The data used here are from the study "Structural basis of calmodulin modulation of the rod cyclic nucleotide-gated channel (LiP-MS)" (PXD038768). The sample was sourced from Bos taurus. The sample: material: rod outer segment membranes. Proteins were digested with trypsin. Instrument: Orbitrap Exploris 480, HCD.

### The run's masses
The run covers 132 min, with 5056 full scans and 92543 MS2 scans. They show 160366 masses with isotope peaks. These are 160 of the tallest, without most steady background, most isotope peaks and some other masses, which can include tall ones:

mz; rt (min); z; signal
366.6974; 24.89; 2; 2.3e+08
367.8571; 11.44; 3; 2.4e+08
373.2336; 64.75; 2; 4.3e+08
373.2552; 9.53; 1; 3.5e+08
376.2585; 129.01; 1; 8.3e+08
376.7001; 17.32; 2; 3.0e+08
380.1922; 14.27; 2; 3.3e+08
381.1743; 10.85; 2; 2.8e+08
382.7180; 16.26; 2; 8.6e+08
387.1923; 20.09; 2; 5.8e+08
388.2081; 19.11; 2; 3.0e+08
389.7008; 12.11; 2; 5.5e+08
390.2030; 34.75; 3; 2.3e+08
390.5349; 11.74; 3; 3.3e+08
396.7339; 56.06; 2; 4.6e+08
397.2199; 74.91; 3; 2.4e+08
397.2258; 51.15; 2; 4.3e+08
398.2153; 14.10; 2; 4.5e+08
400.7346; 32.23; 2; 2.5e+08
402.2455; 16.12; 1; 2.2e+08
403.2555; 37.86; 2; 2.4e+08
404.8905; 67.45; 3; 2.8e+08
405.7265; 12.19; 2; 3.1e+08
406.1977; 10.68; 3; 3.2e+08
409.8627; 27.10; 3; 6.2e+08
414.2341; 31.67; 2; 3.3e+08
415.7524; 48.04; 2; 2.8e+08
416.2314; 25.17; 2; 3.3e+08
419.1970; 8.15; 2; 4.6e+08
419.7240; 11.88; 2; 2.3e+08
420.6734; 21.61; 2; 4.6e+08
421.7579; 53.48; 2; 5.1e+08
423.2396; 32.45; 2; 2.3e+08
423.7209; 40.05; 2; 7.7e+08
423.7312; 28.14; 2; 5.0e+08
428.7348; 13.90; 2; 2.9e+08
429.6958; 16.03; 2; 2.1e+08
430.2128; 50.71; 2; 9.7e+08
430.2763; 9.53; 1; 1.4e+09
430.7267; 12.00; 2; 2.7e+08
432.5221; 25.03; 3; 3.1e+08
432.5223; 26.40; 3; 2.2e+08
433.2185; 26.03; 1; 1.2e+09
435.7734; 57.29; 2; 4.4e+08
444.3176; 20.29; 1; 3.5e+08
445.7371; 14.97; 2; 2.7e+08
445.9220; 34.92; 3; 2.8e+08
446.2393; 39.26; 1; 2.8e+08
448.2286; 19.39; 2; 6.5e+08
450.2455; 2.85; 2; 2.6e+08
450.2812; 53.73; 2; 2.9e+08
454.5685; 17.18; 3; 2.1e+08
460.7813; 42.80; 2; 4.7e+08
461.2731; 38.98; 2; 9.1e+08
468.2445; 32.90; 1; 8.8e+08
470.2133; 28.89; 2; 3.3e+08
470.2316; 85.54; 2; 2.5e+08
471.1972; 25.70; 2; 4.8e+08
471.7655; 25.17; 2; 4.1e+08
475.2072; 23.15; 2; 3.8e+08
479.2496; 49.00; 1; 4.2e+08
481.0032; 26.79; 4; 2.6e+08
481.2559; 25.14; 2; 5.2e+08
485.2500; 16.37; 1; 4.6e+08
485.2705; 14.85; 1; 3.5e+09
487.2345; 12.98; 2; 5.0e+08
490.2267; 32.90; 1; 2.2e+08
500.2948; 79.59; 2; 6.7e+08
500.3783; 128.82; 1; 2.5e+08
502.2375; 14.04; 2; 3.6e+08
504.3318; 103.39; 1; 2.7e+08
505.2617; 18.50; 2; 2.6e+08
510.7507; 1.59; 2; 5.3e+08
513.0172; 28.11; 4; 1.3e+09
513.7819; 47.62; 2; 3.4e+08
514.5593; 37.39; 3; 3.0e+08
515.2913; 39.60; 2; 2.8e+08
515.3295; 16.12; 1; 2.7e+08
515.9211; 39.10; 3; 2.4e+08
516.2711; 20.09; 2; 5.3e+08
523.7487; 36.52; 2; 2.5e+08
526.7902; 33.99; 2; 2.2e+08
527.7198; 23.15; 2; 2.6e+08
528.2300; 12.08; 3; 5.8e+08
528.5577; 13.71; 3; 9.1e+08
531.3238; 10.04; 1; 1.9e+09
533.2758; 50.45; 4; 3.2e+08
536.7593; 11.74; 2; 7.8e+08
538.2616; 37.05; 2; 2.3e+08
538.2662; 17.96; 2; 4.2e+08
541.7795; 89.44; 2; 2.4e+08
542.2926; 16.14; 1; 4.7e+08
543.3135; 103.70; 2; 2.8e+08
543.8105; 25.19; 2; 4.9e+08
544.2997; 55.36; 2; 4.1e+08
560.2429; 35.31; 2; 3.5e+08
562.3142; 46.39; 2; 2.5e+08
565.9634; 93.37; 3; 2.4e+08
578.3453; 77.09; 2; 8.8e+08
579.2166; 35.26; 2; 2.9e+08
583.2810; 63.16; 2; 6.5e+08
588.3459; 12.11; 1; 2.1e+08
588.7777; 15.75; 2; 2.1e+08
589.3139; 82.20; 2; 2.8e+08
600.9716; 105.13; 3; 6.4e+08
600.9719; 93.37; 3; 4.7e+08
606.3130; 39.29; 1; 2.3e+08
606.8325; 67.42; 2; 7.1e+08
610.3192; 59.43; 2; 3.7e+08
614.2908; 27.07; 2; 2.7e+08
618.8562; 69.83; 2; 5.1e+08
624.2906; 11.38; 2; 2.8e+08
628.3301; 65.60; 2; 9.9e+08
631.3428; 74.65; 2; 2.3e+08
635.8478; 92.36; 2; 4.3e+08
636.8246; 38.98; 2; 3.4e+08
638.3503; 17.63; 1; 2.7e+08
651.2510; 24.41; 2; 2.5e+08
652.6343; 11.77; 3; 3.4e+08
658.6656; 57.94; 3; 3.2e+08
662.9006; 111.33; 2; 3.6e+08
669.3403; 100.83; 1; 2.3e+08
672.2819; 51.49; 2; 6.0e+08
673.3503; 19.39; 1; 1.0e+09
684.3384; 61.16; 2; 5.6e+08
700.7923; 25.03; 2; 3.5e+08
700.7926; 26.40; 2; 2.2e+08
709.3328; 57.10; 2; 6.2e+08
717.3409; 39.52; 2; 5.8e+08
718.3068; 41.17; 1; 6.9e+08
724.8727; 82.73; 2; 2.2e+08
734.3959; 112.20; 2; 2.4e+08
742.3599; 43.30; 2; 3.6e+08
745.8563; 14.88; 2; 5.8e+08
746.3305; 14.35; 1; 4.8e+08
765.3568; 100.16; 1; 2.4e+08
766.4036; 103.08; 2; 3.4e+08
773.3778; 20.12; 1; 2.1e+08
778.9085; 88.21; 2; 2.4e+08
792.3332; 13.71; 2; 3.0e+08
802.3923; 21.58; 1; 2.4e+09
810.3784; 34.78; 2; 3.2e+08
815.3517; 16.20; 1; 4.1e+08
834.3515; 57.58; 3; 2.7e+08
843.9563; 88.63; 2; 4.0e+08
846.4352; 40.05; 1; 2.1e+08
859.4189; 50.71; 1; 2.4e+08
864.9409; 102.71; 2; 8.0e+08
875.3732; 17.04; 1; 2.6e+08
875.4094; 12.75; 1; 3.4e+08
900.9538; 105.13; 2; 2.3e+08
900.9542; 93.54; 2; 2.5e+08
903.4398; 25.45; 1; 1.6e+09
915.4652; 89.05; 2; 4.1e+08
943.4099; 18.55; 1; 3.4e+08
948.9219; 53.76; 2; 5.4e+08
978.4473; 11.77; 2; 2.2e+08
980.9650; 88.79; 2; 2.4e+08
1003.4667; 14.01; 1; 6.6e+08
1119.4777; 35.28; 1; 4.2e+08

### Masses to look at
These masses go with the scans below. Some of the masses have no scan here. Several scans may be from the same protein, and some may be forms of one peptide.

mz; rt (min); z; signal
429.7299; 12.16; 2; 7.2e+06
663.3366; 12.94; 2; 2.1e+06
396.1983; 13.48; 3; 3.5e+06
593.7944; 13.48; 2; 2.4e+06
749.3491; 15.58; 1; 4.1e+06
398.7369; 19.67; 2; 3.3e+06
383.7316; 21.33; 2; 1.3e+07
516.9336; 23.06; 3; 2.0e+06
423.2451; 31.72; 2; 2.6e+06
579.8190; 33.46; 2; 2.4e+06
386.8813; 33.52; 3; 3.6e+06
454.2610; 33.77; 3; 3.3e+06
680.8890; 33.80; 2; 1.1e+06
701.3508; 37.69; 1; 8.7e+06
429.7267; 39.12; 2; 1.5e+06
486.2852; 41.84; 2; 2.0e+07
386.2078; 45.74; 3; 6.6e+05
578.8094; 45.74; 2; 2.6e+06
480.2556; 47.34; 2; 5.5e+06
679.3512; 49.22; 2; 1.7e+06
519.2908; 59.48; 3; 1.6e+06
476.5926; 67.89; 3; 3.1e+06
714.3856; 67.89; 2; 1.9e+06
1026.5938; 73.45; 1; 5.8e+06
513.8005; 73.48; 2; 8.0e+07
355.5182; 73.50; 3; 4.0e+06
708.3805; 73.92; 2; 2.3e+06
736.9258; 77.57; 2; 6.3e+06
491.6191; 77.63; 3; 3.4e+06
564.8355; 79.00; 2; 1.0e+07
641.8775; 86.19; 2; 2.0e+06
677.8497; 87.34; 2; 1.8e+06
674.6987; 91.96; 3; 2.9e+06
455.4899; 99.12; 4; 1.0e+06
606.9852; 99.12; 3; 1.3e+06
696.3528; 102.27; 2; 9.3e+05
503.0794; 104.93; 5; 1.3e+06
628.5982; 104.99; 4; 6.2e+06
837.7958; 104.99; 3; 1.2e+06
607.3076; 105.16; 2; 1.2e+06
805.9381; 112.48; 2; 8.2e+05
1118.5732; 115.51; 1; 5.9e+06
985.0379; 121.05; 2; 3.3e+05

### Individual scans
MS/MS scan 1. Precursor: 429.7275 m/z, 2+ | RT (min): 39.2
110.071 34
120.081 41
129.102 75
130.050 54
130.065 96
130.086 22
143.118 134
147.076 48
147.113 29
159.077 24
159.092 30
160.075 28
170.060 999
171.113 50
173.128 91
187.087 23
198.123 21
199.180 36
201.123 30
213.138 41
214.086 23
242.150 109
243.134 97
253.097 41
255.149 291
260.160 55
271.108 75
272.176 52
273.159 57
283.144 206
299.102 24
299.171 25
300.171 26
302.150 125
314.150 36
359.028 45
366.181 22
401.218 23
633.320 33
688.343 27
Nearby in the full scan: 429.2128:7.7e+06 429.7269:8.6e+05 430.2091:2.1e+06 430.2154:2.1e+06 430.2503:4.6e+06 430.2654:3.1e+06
Top candidate: GLFDHAAK, tentative, 50% / something else, tentative, 50%
Ions assigned: 147.11 y1, 688.34 y6, 401.22 y7(2+), 171.11 b2, 129.10 y1-H2O, 130.09 y1-NH3, 201.12 y2-NH3, 300.17 b3-H2O, 143.12 a2, 110.07 imm H, 120.08 imm F

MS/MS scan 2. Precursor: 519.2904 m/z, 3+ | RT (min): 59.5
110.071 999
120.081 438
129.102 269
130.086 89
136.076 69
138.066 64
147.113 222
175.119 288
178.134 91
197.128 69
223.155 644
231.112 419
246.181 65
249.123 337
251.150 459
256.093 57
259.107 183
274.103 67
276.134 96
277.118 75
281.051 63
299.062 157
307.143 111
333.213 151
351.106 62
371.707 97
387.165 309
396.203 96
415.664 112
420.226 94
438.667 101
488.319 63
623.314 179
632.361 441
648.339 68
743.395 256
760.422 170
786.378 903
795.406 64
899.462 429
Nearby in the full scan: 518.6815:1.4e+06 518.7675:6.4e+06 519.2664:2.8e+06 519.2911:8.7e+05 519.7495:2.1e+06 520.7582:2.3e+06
Top candidate: KTPYHDVNIVTIR, tentative, 40% / SIFKPFIFVDDVK via the M+1 peak, speculative, 5% / something else, tentative, 55%
Ions assigned (best match): 175.12 y1, 488.32 y4, 110.07 imm H, 136.08 imm Y

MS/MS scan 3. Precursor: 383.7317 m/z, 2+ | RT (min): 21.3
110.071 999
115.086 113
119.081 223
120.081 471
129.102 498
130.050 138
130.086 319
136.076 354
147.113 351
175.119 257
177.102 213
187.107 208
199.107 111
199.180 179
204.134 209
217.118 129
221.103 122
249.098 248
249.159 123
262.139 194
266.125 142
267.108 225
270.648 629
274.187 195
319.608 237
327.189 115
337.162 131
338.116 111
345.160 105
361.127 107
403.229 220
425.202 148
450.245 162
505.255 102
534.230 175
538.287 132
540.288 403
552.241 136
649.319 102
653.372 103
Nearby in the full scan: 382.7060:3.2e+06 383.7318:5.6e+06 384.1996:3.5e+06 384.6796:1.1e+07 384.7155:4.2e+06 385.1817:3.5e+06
Top candidate: HQALLGK, firm, 98%
Ions assigned: 147.11 y1, 204.13 y2, 266.13 b2, 337.16 b3, 450.25 b4, 129.10 y1-H2O, 130.09 y1-NH3, 187.11 y2-NH3, 249.10 b2-NH3, 110.07 imm H

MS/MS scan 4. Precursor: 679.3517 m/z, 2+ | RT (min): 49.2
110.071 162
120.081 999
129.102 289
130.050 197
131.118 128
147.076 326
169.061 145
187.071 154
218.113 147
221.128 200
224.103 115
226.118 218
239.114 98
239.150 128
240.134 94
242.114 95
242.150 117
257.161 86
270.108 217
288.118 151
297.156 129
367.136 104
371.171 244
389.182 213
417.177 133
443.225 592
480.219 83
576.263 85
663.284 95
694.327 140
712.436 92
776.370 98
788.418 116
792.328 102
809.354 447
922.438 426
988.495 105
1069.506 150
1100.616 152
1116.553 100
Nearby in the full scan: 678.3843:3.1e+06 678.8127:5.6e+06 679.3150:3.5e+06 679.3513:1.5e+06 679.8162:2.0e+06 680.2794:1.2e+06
Top candidate: LQQAELVNEADK, fair, 80% / something else, speculative, 20%
Ions assigned: 576.26 y5, 788.42 y7, 988.50 y9, 1116.55 y10, 242.15 b2, 129.10 y1-H2O

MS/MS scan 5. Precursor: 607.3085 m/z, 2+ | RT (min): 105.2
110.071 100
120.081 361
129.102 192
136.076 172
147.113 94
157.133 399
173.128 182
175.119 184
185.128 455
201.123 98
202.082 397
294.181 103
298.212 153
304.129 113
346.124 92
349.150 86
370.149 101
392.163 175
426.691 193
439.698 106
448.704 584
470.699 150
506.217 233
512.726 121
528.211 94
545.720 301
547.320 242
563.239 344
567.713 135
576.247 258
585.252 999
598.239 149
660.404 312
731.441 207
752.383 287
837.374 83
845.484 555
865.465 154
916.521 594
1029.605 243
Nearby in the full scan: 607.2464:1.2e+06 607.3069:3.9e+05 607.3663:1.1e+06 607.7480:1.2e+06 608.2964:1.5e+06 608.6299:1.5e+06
Top candidate: SNFLTEDLFK, fair, 80% / something else, speculative, 20%
Ions assigned: 147.11 y1, 294.18 y2, 752.38 y6, 865.47 y7, 202.08 b2, 349.15 b3, 129.10 y1-H2O, 120.08 imm F

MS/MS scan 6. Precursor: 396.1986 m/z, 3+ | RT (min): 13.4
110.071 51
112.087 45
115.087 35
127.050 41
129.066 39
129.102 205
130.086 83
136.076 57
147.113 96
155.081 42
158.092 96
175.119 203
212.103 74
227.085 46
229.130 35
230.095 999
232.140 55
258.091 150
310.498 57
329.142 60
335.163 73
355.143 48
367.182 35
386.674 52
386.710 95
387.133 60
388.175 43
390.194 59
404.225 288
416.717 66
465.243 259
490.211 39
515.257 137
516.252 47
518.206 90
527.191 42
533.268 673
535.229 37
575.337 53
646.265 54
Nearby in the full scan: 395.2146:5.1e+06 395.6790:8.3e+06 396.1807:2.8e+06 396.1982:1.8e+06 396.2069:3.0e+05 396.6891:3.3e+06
Top candidate: QEPVRSEEGR, firm, 99%
Ions assigned: 175.12 y1, 232.14 y2, 367.18 y6(2+), 416.72 y7(2+), 465.24 y8(2+), 310.50 y8(3+), 158.09 y1-NH3, 390.19 p-H2O(3+), 112.09 imm R-NH3

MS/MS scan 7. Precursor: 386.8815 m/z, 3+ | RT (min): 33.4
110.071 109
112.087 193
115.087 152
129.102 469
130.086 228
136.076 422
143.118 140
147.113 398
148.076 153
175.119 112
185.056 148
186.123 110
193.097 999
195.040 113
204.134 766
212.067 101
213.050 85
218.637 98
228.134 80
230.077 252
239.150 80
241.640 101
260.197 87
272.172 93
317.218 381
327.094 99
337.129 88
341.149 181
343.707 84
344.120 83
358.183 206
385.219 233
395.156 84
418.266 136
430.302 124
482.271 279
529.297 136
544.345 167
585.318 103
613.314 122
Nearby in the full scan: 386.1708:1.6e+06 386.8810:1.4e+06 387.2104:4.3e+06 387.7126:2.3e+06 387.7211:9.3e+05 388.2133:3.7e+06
Top candidate: VREPMQTGIK, firm, 99%
Ions assigned: 147.11 y1, 260.20 y2, 317.22 y3, 418.27 y4, 385.22 b3, 482.27 b4, 241.64 b4(2+), 613.31 b5, 129.10 y1-H2O, 130.09 y1-NH3, 529.30 y5-NH3, 239.15 b2-NH3, 585.32 a5, 112.09 imm R-NH3

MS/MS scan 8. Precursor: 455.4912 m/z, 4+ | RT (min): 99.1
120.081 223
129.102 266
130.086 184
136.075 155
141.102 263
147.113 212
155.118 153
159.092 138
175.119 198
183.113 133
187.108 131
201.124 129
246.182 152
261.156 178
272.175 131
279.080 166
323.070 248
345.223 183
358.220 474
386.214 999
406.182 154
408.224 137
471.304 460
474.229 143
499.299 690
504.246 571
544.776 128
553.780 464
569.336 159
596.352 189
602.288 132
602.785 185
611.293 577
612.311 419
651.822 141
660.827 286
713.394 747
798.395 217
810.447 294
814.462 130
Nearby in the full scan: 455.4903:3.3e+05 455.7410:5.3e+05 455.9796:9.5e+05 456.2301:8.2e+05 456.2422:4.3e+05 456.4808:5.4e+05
Top candidate: RTGAIVDVPVGEELLGR and a potassium ion in place of a proton (+37.956 Da), position not fixed by the fragments, good, 90%
Ions assigned: 175.12 y1, 345.22 y3, 406.18 y7(2+), 504.25 y9(2+), 553.78 y10(2+), 611.29 y11(2+), 660.83 y12(2+), 386.21 b4, 499.30 b5, 713.39 b7, 569.34 y5-H2O, 544.78 y10-H2O(2+), 602.29 y11-H2O(2+), 602.79 y11-NH3(2+), 651.82 y12-H2O(2+), 358.22 a4, 471.30 a5

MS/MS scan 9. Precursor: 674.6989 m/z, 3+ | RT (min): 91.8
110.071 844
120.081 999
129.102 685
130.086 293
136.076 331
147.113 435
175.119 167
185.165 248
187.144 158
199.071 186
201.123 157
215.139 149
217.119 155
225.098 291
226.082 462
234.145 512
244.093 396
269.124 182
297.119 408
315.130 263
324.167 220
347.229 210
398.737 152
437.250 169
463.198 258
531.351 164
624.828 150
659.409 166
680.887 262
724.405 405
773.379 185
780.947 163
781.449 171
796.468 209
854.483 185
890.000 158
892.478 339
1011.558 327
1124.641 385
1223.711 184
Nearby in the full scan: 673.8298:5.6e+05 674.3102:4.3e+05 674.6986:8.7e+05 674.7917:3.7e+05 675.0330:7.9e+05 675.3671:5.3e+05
Top candidate: ENAFLSHVISQHQALLSK, firm, 99%
Ions assigned: 147.11 y1, 234.15 y2, 347.23 y3, 531.35 y5, 659.41 y6, 796.47 y7, 398.74 y7(2+), 1011.56 y9, 1124.64 y10, 1223.71 y11, 680.89 y12(2+), 724.41 y13(2+), 780.95 y14(2+), 854.48 y15(2+), 890.00 y16(2+), 244.09 b2, 315.13 b3, 129.10 y1-H2O, 130.09 y1-NH3, 217.12 y2-NH3, 226.08 b2-H2O, 297.12 b3-H2O, 773.38 b14-NH3(2+), 201.12 int(LS), 225.10 int(SH), 324.17 int(SHV), 437.25 int(LSHV), 110.07 imm H, 120.08 imm F, 781.45 y14(2+) isotope

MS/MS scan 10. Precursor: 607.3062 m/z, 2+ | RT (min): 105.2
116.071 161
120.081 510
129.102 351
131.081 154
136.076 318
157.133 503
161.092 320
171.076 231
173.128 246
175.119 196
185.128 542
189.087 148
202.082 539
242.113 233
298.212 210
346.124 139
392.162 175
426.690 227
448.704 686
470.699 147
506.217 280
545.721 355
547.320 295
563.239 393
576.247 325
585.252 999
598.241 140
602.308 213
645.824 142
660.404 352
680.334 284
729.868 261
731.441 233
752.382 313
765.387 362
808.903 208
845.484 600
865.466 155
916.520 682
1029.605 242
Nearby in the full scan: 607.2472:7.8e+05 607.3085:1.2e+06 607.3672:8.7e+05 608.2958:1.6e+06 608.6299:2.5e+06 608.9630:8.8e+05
Top candidate: SNFLTEDLFK, tentative, 60% / something else, tentative, 40%
Ions assigned: 752.38 y6, 865.47 y7, 202.08 b2, 129.10 y1-H2O, 120.08 imm F

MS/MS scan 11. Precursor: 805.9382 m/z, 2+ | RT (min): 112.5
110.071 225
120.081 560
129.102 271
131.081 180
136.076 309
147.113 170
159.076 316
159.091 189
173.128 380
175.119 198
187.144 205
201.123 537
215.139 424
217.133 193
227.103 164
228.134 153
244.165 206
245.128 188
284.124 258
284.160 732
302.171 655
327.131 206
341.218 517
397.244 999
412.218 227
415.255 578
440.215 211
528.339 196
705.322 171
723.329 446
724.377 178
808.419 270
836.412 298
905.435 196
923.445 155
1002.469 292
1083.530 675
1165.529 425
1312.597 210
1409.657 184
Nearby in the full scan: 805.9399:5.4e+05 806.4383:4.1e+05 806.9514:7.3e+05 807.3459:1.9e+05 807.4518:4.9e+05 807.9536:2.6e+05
Top candidate: TVTLIPGDGIGPEISAA, fair, 75% / something else, speculative, 25%
Ions assigned: 1083.53 y12, 201.12 b2, 302.17 b3, 415.26 b4, 528.34 b5, 284.16 b3-H2O, 397.24 b4-H2O, 173.13 a2, 228.13 int(GIG), 284.12 int(GPE), 327.13 int(PGDG), 440.22 int(PGDGI)

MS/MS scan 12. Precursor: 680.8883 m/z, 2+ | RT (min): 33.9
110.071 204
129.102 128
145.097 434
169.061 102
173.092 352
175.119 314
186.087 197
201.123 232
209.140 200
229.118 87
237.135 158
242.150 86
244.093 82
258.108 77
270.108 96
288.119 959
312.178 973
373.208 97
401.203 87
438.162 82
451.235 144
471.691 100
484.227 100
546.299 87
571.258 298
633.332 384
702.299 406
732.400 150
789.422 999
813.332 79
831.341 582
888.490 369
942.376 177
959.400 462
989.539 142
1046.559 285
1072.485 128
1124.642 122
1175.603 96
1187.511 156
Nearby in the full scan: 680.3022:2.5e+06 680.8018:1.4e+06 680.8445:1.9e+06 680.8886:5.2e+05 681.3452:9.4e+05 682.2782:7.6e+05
Top candidate: HVISQHQALLSK, speculative, 30% / something else, fair, 70%
Ions assigned: 1124.64 y10, 237.14 b2, 451.24 b8(2+), 129.10 y1-H2O, 209.14 a2, 110.07 imm H

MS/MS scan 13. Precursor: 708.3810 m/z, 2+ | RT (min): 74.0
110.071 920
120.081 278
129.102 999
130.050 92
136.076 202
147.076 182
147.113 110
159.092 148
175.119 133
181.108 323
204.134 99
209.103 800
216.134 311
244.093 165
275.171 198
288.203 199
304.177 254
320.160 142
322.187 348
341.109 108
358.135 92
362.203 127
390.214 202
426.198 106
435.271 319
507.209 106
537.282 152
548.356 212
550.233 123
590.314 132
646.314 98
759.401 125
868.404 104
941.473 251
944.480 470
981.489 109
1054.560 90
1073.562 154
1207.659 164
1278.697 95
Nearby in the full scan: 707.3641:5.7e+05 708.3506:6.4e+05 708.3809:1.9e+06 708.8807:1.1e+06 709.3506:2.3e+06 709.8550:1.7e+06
Top candidate: HALIIYDDLSKQ, firm, 99%
Ions assigned: 147.08 y1, 275.17 y2, 362.20 y3, 590.31 y5, 868.40 y7, 981.49 y8, 1207.66 y10, 1278.70 y11, 209.10 b2, 322.19 b3, 435.27 b4, 548.36 b5, 941.47 b8, 1054.56 b9, 130.05 y1-NH3, 304.18 b3-H2O, 181.11 a2, 216.13 int(SK), 507.21 int(IYDD), 110.07 imm H, 136.08 imm Y

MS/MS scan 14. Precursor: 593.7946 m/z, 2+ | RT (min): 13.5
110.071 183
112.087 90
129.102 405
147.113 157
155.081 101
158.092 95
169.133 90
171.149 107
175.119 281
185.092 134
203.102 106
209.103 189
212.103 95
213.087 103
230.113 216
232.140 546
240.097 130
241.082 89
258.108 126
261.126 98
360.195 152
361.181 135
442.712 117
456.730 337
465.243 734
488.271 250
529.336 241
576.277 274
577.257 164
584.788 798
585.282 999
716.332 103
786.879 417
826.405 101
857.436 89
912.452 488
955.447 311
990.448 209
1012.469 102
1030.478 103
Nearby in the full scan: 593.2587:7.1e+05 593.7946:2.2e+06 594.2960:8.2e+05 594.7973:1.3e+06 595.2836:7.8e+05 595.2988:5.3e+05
The same neutral mass as scan 6, in a different charge state and at about the same time. Recurring here: that scan's y1, y2 and y8(2+).
Top candidate: QEPVRSEEGR, firm, 99%
Ions assigned: 175.12 y1, 232.14 y2, 361.18 y3, 577.26 y5, 465.24 y8(2+), 258.11 b2, 826.41 b7, 955.45 b8, 1012.47 b9, 158.09 y1-NH3, 716.33 y6-NH3, 912.45 y8-NH3, 456.73 y8-NH3(2+), 240.10 b2-H2O, 241.08 b2-NH3, 230.11 a2, 584.79 p-H2O(2+), 585.28 p-NH3(2+), 112.09 imm R-NH3

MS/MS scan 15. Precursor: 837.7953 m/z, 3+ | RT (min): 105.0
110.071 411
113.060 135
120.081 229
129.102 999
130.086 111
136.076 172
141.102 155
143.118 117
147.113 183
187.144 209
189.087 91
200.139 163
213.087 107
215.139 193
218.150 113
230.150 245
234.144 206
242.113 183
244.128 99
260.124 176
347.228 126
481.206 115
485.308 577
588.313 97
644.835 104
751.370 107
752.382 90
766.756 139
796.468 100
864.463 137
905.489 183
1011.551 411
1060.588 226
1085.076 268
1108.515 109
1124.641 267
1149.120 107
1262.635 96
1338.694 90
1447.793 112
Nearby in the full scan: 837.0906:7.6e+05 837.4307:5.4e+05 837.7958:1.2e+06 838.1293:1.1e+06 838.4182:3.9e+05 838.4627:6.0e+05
Against scan 9, the neutral mass is about 489.29 Da heavier. Shared peaks include scan 9's y1, y2, y3, y7, y9 and y10.
Top candidate: ITKFENAFLSHVISQHQALLSK, good, 90%
Ions assigned: 147.11 y1, 234.14 y2, 347.23 y3, 796.47 y7, 1011.55 y9, 1124.64 y10, 1447.79 y13, 1085.08 y19(2+), 1149.12 y20(2+), 215.14 b2, 644.84 b11(2+), 129.10 y1-H2O, 130.09 y1-NH3, 187.14 a2, 110.07 imm H, 120.08 imm F

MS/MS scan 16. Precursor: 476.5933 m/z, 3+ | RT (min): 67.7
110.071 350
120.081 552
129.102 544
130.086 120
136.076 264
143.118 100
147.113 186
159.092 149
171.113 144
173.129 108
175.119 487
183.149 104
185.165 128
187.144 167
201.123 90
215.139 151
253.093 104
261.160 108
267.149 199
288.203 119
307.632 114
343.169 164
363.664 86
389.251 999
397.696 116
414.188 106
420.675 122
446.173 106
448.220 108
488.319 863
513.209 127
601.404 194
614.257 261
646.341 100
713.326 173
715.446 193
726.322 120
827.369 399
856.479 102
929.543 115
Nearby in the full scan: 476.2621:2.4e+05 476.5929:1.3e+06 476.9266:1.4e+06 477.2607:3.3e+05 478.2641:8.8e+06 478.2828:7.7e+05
Top candidate: TPYHDVNIVTIR, firm, 99%
Ions assigned: 175.12 y1, 288.20 y2, 389.25 y3, 488.32 y4, 601.40 y5, 715.45 y6, 929.54 y8, 614.26 b5, 307.63 b5(2+), 713.33 b6, 827.37 b7, 414.19 b7(2+), 171.11 a2, 173.13 int(VT-CO), 187.14 int(TI-CO), 201.12 int(VT), 215.14 int(TI), 253.09 int(HD), 513.21 int(PYHD), 726.32 int(PYHDVN), 110.07 imm H, 136.08 imm Y

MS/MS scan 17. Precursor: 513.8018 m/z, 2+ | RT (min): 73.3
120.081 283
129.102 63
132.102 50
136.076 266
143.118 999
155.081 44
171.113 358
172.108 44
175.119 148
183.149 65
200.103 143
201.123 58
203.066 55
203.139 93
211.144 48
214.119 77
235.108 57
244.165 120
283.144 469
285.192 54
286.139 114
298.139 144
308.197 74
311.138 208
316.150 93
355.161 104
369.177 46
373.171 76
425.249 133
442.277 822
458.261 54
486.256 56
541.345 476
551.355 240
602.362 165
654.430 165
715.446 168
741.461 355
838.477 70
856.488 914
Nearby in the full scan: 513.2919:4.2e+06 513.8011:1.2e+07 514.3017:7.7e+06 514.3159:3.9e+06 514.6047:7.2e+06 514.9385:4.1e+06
Top candidate: AVDSLVPIGR, firm, 99%
Ions assigned: 175.12 y1, 442.28 y4, 541.35 y5, 654.43 y6, 741.46 y7, 856.49 y8, 171.11 b2, 286.14 b3, 373.17 b4, 486.26 b5, 425.25 y4-NH3, 838.48 y8-H2O, 355.16 b4-H2O, 143.12 a2, 458.26 a5, 183.15 int(PI-CO), 201.12 int(SL), 203.07 int(DS), 211.14 int(PI), 298.14 int(DSL-H2O), 316.15 int(DSL)

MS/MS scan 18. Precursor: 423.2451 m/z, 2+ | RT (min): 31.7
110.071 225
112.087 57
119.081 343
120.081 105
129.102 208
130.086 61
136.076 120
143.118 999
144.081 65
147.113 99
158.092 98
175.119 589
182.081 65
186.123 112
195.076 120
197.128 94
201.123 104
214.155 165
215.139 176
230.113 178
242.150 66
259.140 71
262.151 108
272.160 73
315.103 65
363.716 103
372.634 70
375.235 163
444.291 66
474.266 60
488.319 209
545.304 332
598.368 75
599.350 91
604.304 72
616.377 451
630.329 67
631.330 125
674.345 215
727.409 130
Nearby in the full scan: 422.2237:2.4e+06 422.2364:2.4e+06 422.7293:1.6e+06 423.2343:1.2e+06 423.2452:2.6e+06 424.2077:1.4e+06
Top candidate: TQQLLSR, firm, 99%
Ions assigned: 175.12 y1, 262.15 y2, 375.24 y3, 488.32 y4, 616.38 y5, 230.11 b2, 158.09 y1-NH3, 598.37 y5-H2O, 599.35 y5-NH3, 727.41 y6-NH3, 363.72 y6-H2O(2+), 112.09 imm R-NH3

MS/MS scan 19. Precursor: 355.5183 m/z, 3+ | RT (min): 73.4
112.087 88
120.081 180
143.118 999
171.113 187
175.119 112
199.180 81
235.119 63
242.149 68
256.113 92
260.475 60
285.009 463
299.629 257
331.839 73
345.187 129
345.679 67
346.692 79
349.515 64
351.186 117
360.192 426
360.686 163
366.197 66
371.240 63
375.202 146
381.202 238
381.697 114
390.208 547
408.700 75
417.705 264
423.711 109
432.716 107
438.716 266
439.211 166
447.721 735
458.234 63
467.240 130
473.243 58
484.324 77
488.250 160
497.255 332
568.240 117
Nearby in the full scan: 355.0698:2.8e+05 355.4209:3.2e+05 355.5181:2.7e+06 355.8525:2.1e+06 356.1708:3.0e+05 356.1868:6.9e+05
Top candidate: unidentified

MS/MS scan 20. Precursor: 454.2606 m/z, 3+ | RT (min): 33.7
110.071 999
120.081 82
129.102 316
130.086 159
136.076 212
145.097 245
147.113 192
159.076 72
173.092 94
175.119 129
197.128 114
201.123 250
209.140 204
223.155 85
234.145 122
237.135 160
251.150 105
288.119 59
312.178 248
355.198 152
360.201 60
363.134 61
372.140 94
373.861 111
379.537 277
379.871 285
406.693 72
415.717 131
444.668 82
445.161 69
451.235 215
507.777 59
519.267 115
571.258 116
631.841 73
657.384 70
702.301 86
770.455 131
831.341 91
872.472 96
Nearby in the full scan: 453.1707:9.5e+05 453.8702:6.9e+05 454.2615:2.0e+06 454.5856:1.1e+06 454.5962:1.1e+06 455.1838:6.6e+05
Top candidate: HVISQHQALLSK, firm, 99%
Ions assigned: 147.11 y1, 234.15 y2, 237.14 b2, 415.72 b7(2+), 451.24 b8(2+), 507.78 b9(2+), 129.10 y1-H2O, 130.09 y1-NH3, 209.14 a2, 110.07 imm H

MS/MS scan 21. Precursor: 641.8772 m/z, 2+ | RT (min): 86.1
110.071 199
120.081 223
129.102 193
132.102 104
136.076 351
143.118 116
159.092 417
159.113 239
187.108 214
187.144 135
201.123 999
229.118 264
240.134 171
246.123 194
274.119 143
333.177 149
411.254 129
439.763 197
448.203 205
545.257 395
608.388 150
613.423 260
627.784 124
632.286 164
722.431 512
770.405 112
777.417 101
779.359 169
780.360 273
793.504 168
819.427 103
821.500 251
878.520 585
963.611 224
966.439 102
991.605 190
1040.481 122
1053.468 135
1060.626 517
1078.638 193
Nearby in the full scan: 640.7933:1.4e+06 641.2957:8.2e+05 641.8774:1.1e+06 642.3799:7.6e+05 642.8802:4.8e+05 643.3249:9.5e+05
Top candidate: GIRPAINVGLSVS, firm, 99%
Ions assigned: 608.39 b6, 722.43 b7, 821.50 b8, 411.25 b8(2+), 878.52 b9, 439.76 b9(2+), 991.61 b10, 1078.64 b11, 187.11 y2-H2O, 1060.63 b11-H2O, 143.12 a2, 793.50 a8, 963.61 a10

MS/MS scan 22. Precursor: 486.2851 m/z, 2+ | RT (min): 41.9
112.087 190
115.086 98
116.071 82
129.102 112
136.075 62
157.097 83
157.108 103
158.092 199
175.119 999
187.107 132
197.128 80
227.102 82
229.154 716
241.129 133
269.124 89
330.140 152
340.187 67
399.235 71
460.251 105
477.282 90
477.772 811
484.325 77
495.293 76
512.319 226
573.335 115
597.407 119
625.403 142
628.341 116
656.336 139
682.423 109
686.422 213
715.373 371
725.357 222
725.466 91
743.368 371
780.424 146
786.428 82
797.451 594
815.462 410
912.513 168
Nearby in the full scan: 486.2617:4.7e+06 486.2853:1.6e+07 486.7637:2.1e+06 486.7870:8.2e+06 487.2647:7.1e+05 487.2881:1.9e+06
Top candidate: RELIIGDR, firm, 99%
Ions assigned: 175.12 y1, 460.25 y4, 573.34 y5, 686.42 y6, 815.46 y7, 399.24 b3, 512.32 b4, 625.40 b5, 682.42 b6, 797.45 b7, 157.11 y1-H2O, 158.09 y1-NH3, 330.14 y3-NH3, 269.12 b2-NH3, 495.29 b4-NH3, 780.42 b7-NH3, 484.33 a4, 597.41 a5, 477.28 p-H2O(2+), 477.77 p-NH3(2+), 112.09 imm R-NH3

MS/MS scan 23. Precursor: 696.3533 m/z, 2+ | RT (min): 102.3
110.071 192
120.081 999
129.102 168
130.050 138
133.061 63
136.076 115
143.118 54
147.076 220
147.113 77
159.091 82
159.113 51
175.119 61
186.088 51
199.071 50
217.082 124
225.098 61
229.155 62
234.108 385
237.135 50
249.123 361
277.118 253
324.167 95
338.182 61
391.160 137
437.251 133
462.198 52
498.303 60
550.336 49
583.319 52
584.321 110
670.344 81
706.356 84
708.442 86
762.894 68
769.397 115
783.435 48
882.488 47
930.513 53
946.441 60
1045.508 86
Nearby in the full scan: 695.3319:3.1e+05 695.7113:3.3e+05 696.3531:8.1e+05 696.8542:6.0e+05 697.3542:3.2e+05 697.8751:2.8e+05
Top candidate: FENAFLSHVISQ, firm, 99%
Ions assigned: 147.08 y1, 234.11 y2, 583.32 y5, 783.44 y7, 277.12 b2, 391.16 b3, 462.20 b4, 946.44 b8, 1045.51 b9, 130.05 y1-NH3, 217.08 y2-NH3, 249.12 a2, 186.09 int(NA), 225.10 int(SH), 237.14 int(HV), 324.17 int(SHV), 338.18 int(LSH), 437.25 int(LSHV), 110.07 imm H, 120.08 imm F

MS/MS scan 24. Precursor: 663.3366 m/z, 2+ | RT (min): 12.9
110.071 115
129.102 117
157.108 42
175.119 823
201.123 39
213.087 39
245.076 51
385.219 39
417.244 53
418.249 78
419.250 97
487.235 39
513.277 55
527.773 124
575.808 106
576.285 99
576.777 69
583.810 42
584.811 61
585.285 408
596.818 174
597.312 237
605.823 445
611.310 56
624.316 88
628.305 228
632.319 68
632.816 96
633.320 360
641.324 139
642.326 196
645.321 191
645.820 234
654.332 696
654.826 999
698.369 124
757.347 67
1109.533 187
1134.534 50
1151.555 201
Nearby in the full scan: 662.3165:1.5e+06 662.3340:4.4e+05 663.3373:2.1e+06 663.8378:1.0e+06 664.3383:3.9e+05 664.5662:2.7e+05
Top candidate: DLRQDEHTRR, firm, 99%
Ions assigned: 175.12 y1, 698.37 y5, 605.82 y9(2+), 385.22 b3, 513.28 b4, 628.31 b5, 757.35 b6, 1151.56 b9, 576.29 b9(2+), 157.11 y1-H2O, 596.82 y9-H2O(2+), 597.31 y9-NH3(2+), 1134.53 b9-NH3, 201.12 a2, 654.33 p-H2O(2+), 654.83 p-NH3(2+), 245.08 int(DE), 110.07 imm H

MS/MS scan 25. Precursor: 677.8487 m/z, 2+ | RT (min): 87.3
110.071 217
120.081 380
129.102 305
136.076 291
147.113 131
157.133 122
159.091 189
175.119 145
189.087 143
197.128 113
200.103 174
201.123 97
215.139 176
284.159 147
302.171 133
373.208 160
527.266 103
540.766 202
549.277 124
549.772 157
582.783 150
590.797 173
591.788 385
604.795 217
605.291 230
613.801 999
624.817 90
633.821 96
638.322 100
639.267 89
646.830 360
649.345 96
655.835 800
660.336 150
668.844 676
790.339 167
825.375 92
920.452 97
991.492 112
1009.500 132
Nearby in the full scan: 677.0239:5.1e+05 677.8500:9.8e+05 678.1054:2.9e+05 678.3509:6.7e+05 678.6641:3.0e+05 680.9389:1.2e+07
Top candidate: TSIAIDTIINQK, carrying a calcium ion in place of two protons (+37.947 Da) at an undetermined site, tentative, 40% / something else, tentative, 60%
Ions assigned: 147.11 y1, 527.27 y9(2+), 189.09 b2, 302.17 b3, 373.21 b4, 639.27 b6, 129.10 y1-H2O, 284.16 b3-H2O, 668.84 p-H2O(2+)

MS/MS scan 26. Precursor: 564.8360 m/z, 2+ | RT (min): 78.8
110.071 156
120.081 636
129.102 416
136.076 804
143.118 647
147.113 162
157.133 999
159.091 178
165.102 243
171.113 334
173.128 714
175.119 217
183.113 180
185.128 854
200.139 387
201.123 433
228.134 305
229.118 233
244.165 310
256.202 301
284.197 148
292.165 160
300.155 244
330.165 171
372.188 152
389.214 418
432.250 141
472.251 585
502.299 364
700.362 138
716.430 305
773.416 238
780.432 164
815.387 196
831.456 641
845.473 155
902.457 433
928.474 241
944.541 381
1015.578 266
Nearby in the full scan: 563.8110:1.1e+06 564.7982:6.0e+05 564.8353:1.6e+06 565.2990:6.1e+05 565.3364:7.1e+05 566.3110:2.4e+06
Top candidate: IAIDTIINQK, firm, 99%
Ions assigned: 147.11 y1, 389.21 y3, 502.30 y4, 716.43 y6, 831.46 y7, 944.54 y8, 1015.58 y9, 185.13 b2, 129.10 y1-H2O, 372.19 y3-NH3, 157.13 a2, 300.16 int(AID), 330.17 int(IDT)

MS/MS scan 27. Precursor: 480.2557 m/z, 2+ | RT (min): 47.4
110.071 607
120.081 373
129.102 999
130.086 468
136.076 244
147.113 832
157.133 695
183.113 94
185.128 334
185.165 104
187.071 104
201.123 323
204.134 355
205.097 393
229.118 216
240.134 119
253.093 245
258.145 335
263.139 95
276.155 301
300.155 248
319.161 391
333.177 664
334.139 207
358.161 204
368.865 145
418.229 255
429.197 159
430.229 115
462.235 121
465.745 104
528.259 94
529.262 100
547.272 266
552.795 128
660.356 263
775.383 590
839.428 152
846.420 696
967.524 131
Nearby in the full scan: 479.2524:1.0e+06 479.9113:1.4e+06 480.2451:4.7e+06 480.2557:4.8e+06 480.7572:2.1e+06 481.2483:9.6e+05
Top candidate: IADIEVDGK, firm, 99%
Ions assigned: 147.11 y1, 204.13 y2, 319.16 y3, 418.23 y4, 547.27 y5, 660.36 y6, 775.38 y7, 846.42 y8, 185.13 b2, 300.16 b3, 129.10 y1-H2O, 130.09 y1-NH3, 529.26 y5-H2O, 157.13 a2, 187.07 int(AD), 201.12 int(DI-CO), 229.12 int(DI), 358.16 int(DIE), 429.20 int(ADIE)

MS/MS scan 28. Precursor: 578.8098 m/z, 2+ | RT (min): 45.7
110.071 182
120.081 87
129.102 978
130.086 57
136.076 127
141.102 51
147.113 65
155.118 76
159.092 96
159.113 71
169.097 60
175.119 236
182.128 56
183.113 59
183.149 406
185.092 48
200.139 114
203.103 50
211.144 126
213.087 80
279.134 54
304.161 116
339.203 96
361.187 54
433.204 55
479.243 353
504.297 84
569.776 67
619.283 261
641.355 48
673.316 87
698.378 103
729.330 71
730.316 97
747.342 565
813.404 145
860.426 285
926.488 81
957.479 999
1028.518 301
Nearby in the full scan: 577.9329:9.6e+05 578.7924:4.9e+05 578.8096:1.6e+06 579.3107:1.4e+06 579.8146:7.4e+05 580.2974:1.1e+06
Top candidate: KAPIQWEER, firm, 99%
Ions assigned: 175.12 y1, 304.16 y2, 433.20 y3, 619.28 y4, 747.34 y5, 860.43 y6, 957.48 y7, 479.24 y7(2+), 1028.52 y8, 200.14 b2, 729.33 y5-H2O, 730.32 y5-NH3, 182.13 b2-H2O, 183.11 b2-NH3, 141.10 int(AP-CO), 169.10 int(AP), 183.15 int(PI-CO), 211.14 int(PI), 339.20 int(PIQ), 159.09 imm W

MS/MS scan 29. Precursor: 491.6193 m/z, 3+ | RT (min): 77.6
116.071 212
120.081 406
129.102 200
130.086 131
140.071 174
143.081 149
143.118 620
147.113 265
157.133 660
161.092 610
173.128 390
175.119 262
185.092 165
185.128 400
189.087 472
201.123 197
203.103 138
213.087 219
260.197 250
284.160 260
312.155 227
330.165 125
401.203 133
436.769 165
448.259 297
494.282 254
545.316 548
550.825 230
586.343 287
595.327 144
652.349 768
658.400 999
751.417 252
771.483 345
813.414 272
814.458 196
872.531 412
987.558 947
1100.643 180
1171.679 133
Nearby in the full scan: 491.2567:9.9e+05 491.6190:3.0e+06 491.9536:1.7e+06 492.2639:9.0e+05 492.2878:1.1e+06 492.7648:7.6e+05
Top candidate: TSIAIDTIINQKR, firm, 99%
Ions assigned: 175.12 y1, 545.32 y4, 658.40 y5, 771.48 y6, 872.53 y7, 436.77 y7(2+), 987.56 y8, 494.28 y8(2+), 1100.64 y9, 550.83 y9(2+), 1171.68 y10, 586.34 y10(2+), 189.09 b2, 284.16 b3-H2O, 161.09 a2, 157.13 int(IA-CO), 173.13 int(SI-CO), 185.13 int(IA), 201.12 int(SI), 312.16 int(IDT-H2O), 330.17 int(IDT), 401.20 int(AIDT)

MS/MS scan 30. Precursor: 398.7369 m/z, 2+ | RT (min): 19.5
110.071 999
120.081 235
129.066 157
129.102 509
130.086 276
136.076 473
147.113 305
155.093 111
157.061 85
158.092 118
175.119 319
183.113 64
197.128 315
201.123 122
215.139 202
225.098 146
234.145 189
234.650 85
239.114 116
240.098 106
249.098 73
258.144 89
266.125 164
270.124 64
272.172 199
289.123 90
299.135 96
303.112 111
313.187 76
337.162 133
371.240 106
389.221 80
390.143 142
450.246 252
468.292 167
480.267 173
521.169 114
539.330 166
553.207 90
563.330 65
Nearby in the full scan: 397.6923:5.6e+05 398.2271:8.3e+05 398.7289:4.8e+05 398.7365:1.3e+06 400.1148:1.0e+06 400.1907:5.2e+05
Top candidate: HQALLSK, firm, 98%
Ions assigned: 147.11 y1, 234.15 y2, 266.13 b2, 337.16 b3, 450.25 b4, 563.33 b5, 129.10 y1-H2O, 130.09 y1-NH3, 249.10 b2-NH3, 313.19 int(QAL), 110.07 imm H

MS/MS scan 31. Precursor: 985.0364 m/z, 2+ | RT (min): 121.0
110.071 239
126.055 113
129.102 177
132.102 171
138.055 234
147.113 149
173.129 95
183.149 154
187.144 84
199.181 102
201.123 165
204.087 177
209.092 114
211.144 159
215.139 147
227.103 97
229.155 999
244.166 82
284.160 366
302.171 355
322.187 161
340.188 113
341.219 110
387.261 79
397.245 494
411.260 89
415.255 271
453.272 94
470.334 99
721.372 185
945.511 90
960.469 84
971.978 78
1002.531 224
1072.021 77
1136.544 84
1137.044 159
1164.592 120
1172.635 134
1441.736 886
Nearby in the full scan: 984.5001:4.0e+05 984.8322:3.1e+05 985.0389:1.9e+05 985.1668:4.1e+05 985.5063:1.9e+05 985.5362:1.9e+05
Top candidate: TVTLIPGDGIGPEISAAVMK, good, 90%
Ions assigned: 147.11 y1, 945.51 y9, 1002.53 y10, 1172.64 y12, 1441.74 y15, 721.37 y15(2+), 201.12 b2, 302.17 b3, 415.26 b4, 129.10 y1-H2O, 284.16 b3-H2O, 397.25 b4-H2O, 173.13 a2, 387.26 a4, 183.15 int(IP-CO), 187.14 int(TL-CO), 209.09 int(PE-H2O), 211.14 int(IP), 215.14 int(TL), 227.10 int(PE), 340.19 int(PEI)

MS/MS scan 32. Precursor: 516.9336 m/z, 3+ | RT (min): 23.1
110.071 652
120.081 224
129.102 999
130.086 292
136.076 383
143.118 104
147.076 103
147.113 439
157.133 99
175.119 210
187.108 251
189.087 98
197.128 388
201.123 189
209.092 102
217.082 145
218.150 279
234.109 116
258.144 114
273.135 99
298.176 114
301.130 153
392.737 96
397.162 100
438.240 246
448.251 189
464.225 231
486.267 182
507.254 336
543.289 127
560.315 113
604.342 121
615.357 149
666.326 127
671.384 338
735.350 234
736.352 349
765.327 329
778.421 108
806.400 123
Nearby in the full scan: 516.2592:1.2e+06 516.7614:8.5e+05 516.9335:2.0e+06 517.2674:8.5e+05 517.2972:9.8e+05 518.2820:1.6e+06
Top candidate: IRTDGKISEESDAK, good, 90%
Ions assigned: 147.11 y1, 218.15 y2, 765.33 y7, 486.27 b4, 543.29 b5, 671.38 b6, 392.74 b7(2+), 666.33 b12(2+), 129.10 y1-H2O, 130.09 y1-NH3, 201.12 y2-NH3

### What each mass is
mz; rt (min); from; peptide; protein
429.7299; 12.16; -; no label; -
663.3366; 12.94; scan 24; DLRQDEHTRR; RHOC
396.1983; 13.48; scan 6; QEPVRSEEGR; RHOC
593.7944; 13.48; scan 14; QEPVRSEEGR; RHOC
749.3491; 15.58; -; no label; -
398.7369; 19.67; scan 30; HQALLSK; ATP5F1A
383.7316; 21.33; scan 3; HQALLGK; a variant or close relative of ATP5F1A
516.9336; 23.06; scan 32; IRTDGKISEESDAK; ATP5F1A
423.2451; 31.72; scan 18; TQQLLSR; ATP5F1A
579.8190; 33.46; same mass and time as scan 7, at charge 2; VREPMQTGIK; ATP5F1A
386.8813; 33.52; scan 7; VREPMQTGIK; ATP5F1A
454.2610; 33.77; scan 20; HVISQHQALLSK; ATP5F1A
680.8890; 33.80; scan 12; HVISQHQALLSK (only a guess); ATP5F1A, if the peptide is right
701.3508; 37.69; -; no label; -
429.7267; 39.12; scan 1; GLFDHAAK (uncertain); IDH3A, if the peptide is right
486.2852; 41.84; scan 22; RELIIGDR; ATP5F1A
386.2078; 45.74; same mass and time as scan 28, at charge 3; KAPIQWEER; IDH3A
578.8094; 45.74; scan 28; KAPIQWEER; IDH3A
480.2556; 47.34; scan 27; IADIEVDGK; RHOC
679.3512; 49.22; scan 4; LQQAELVNEADK (uncertain); ANPEP, if the peptide is right
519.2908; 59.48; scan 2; KTPYHDVNIVTIR (only a guess); IDH3A, if the peptide is right
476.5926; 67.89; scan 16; TPYHDVNIVTIR; IDH3A
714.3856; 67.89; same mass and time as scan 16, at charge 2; TPYHDVNIVTIR; IDH3A
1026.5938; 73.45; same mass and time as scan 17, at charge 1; AVDSLVPIGR; ATP5F1A
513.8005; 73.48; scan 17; AVDSLVPIGR; ATP5F1A
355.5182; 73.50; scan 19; no label; -
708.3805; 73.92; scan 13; HALIIYDDLSKQ; ATP5F1A
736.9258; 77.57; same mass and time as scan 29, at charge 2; TSIAIDTIINQKR; ATP5F1A
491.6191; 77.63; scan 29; TSIAIDTIINQKR; ATP5F1A
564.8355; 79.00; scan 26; IAIDTIINQK; ATP5F1A
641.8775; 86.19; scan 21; GIRPAINVGLSVS; ATP5F1A
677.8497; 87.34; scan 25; TSIAIDTIINQK with a calcium ion in place of two protons (+37.947 Da); the site is not settled (only a guess); ATP5F1A, if the peptide is right
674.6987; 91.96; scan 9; ENAFLSHVISQHQALLSK; ATP5F1A
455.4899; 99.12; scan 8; RTGAIVDVPVGEELLGR + a potassium ion in place of a proton (+37.956 Da) (site open); ATP5F1A
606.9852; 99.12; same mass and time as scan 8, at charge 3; RTGAIVDVPVGEELLGR with a potassium ion in place of a proton (+37.956 Da); the site is not settled; ATP5F1A
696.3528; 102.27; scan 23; FENAFLSHVISQ; ATP5F1A
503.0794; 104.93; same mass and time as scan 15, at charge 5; ITKFENAFLSHVISQHQALLSK; ATP5F1A
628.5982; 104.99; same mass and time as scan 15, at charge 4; ITKFENAFLSHVISQHQALLSK; ATP5F1A
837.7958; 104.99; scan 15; ITKFENAFLSHVISQHQALLSK; ATP5F1A
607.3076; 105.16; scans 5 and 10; SNFLTEDLFK (uncertain); ANPEP, if the peptide is right
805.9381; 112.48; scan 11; TVTLIPGDGIGPEISAA (uncertain); IDH3A, if the peptide is right
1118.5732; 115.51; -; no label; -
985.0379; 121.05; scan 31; TVTLIPGDGIGPEISAAVMK; IDH3A

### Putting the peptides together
- Scans 3, 7, 8, 9, 13, 15, 17, 18, 20, 21, 22, 23, 26, 29, 30 and 32: 16 peptides of ATP synthase F(1) complex subunit alpha, mitochondrial (ATP5F1A, P19483) or of its close relatives. Scans 12 and 25 may belong here too.
- Scans 6, 14, 24 and 27: 3 peptides of Rho-related GTP-binding protein RhoC (RHOC, Q1RMJ6). These scans cover residues 43-51, 120-129 and 136-145 of its 193 residues.
- Scans 16, 28 and 31: 3 peptides of Isocitrate dehydrogenase [NAD] subunit alpha, mitochondrial (IDH3A, P41563). These scans cover residues 33-52, 58-66 and 135-146 of its 366 residues. Scans 1, 2 and 11 may belong here too.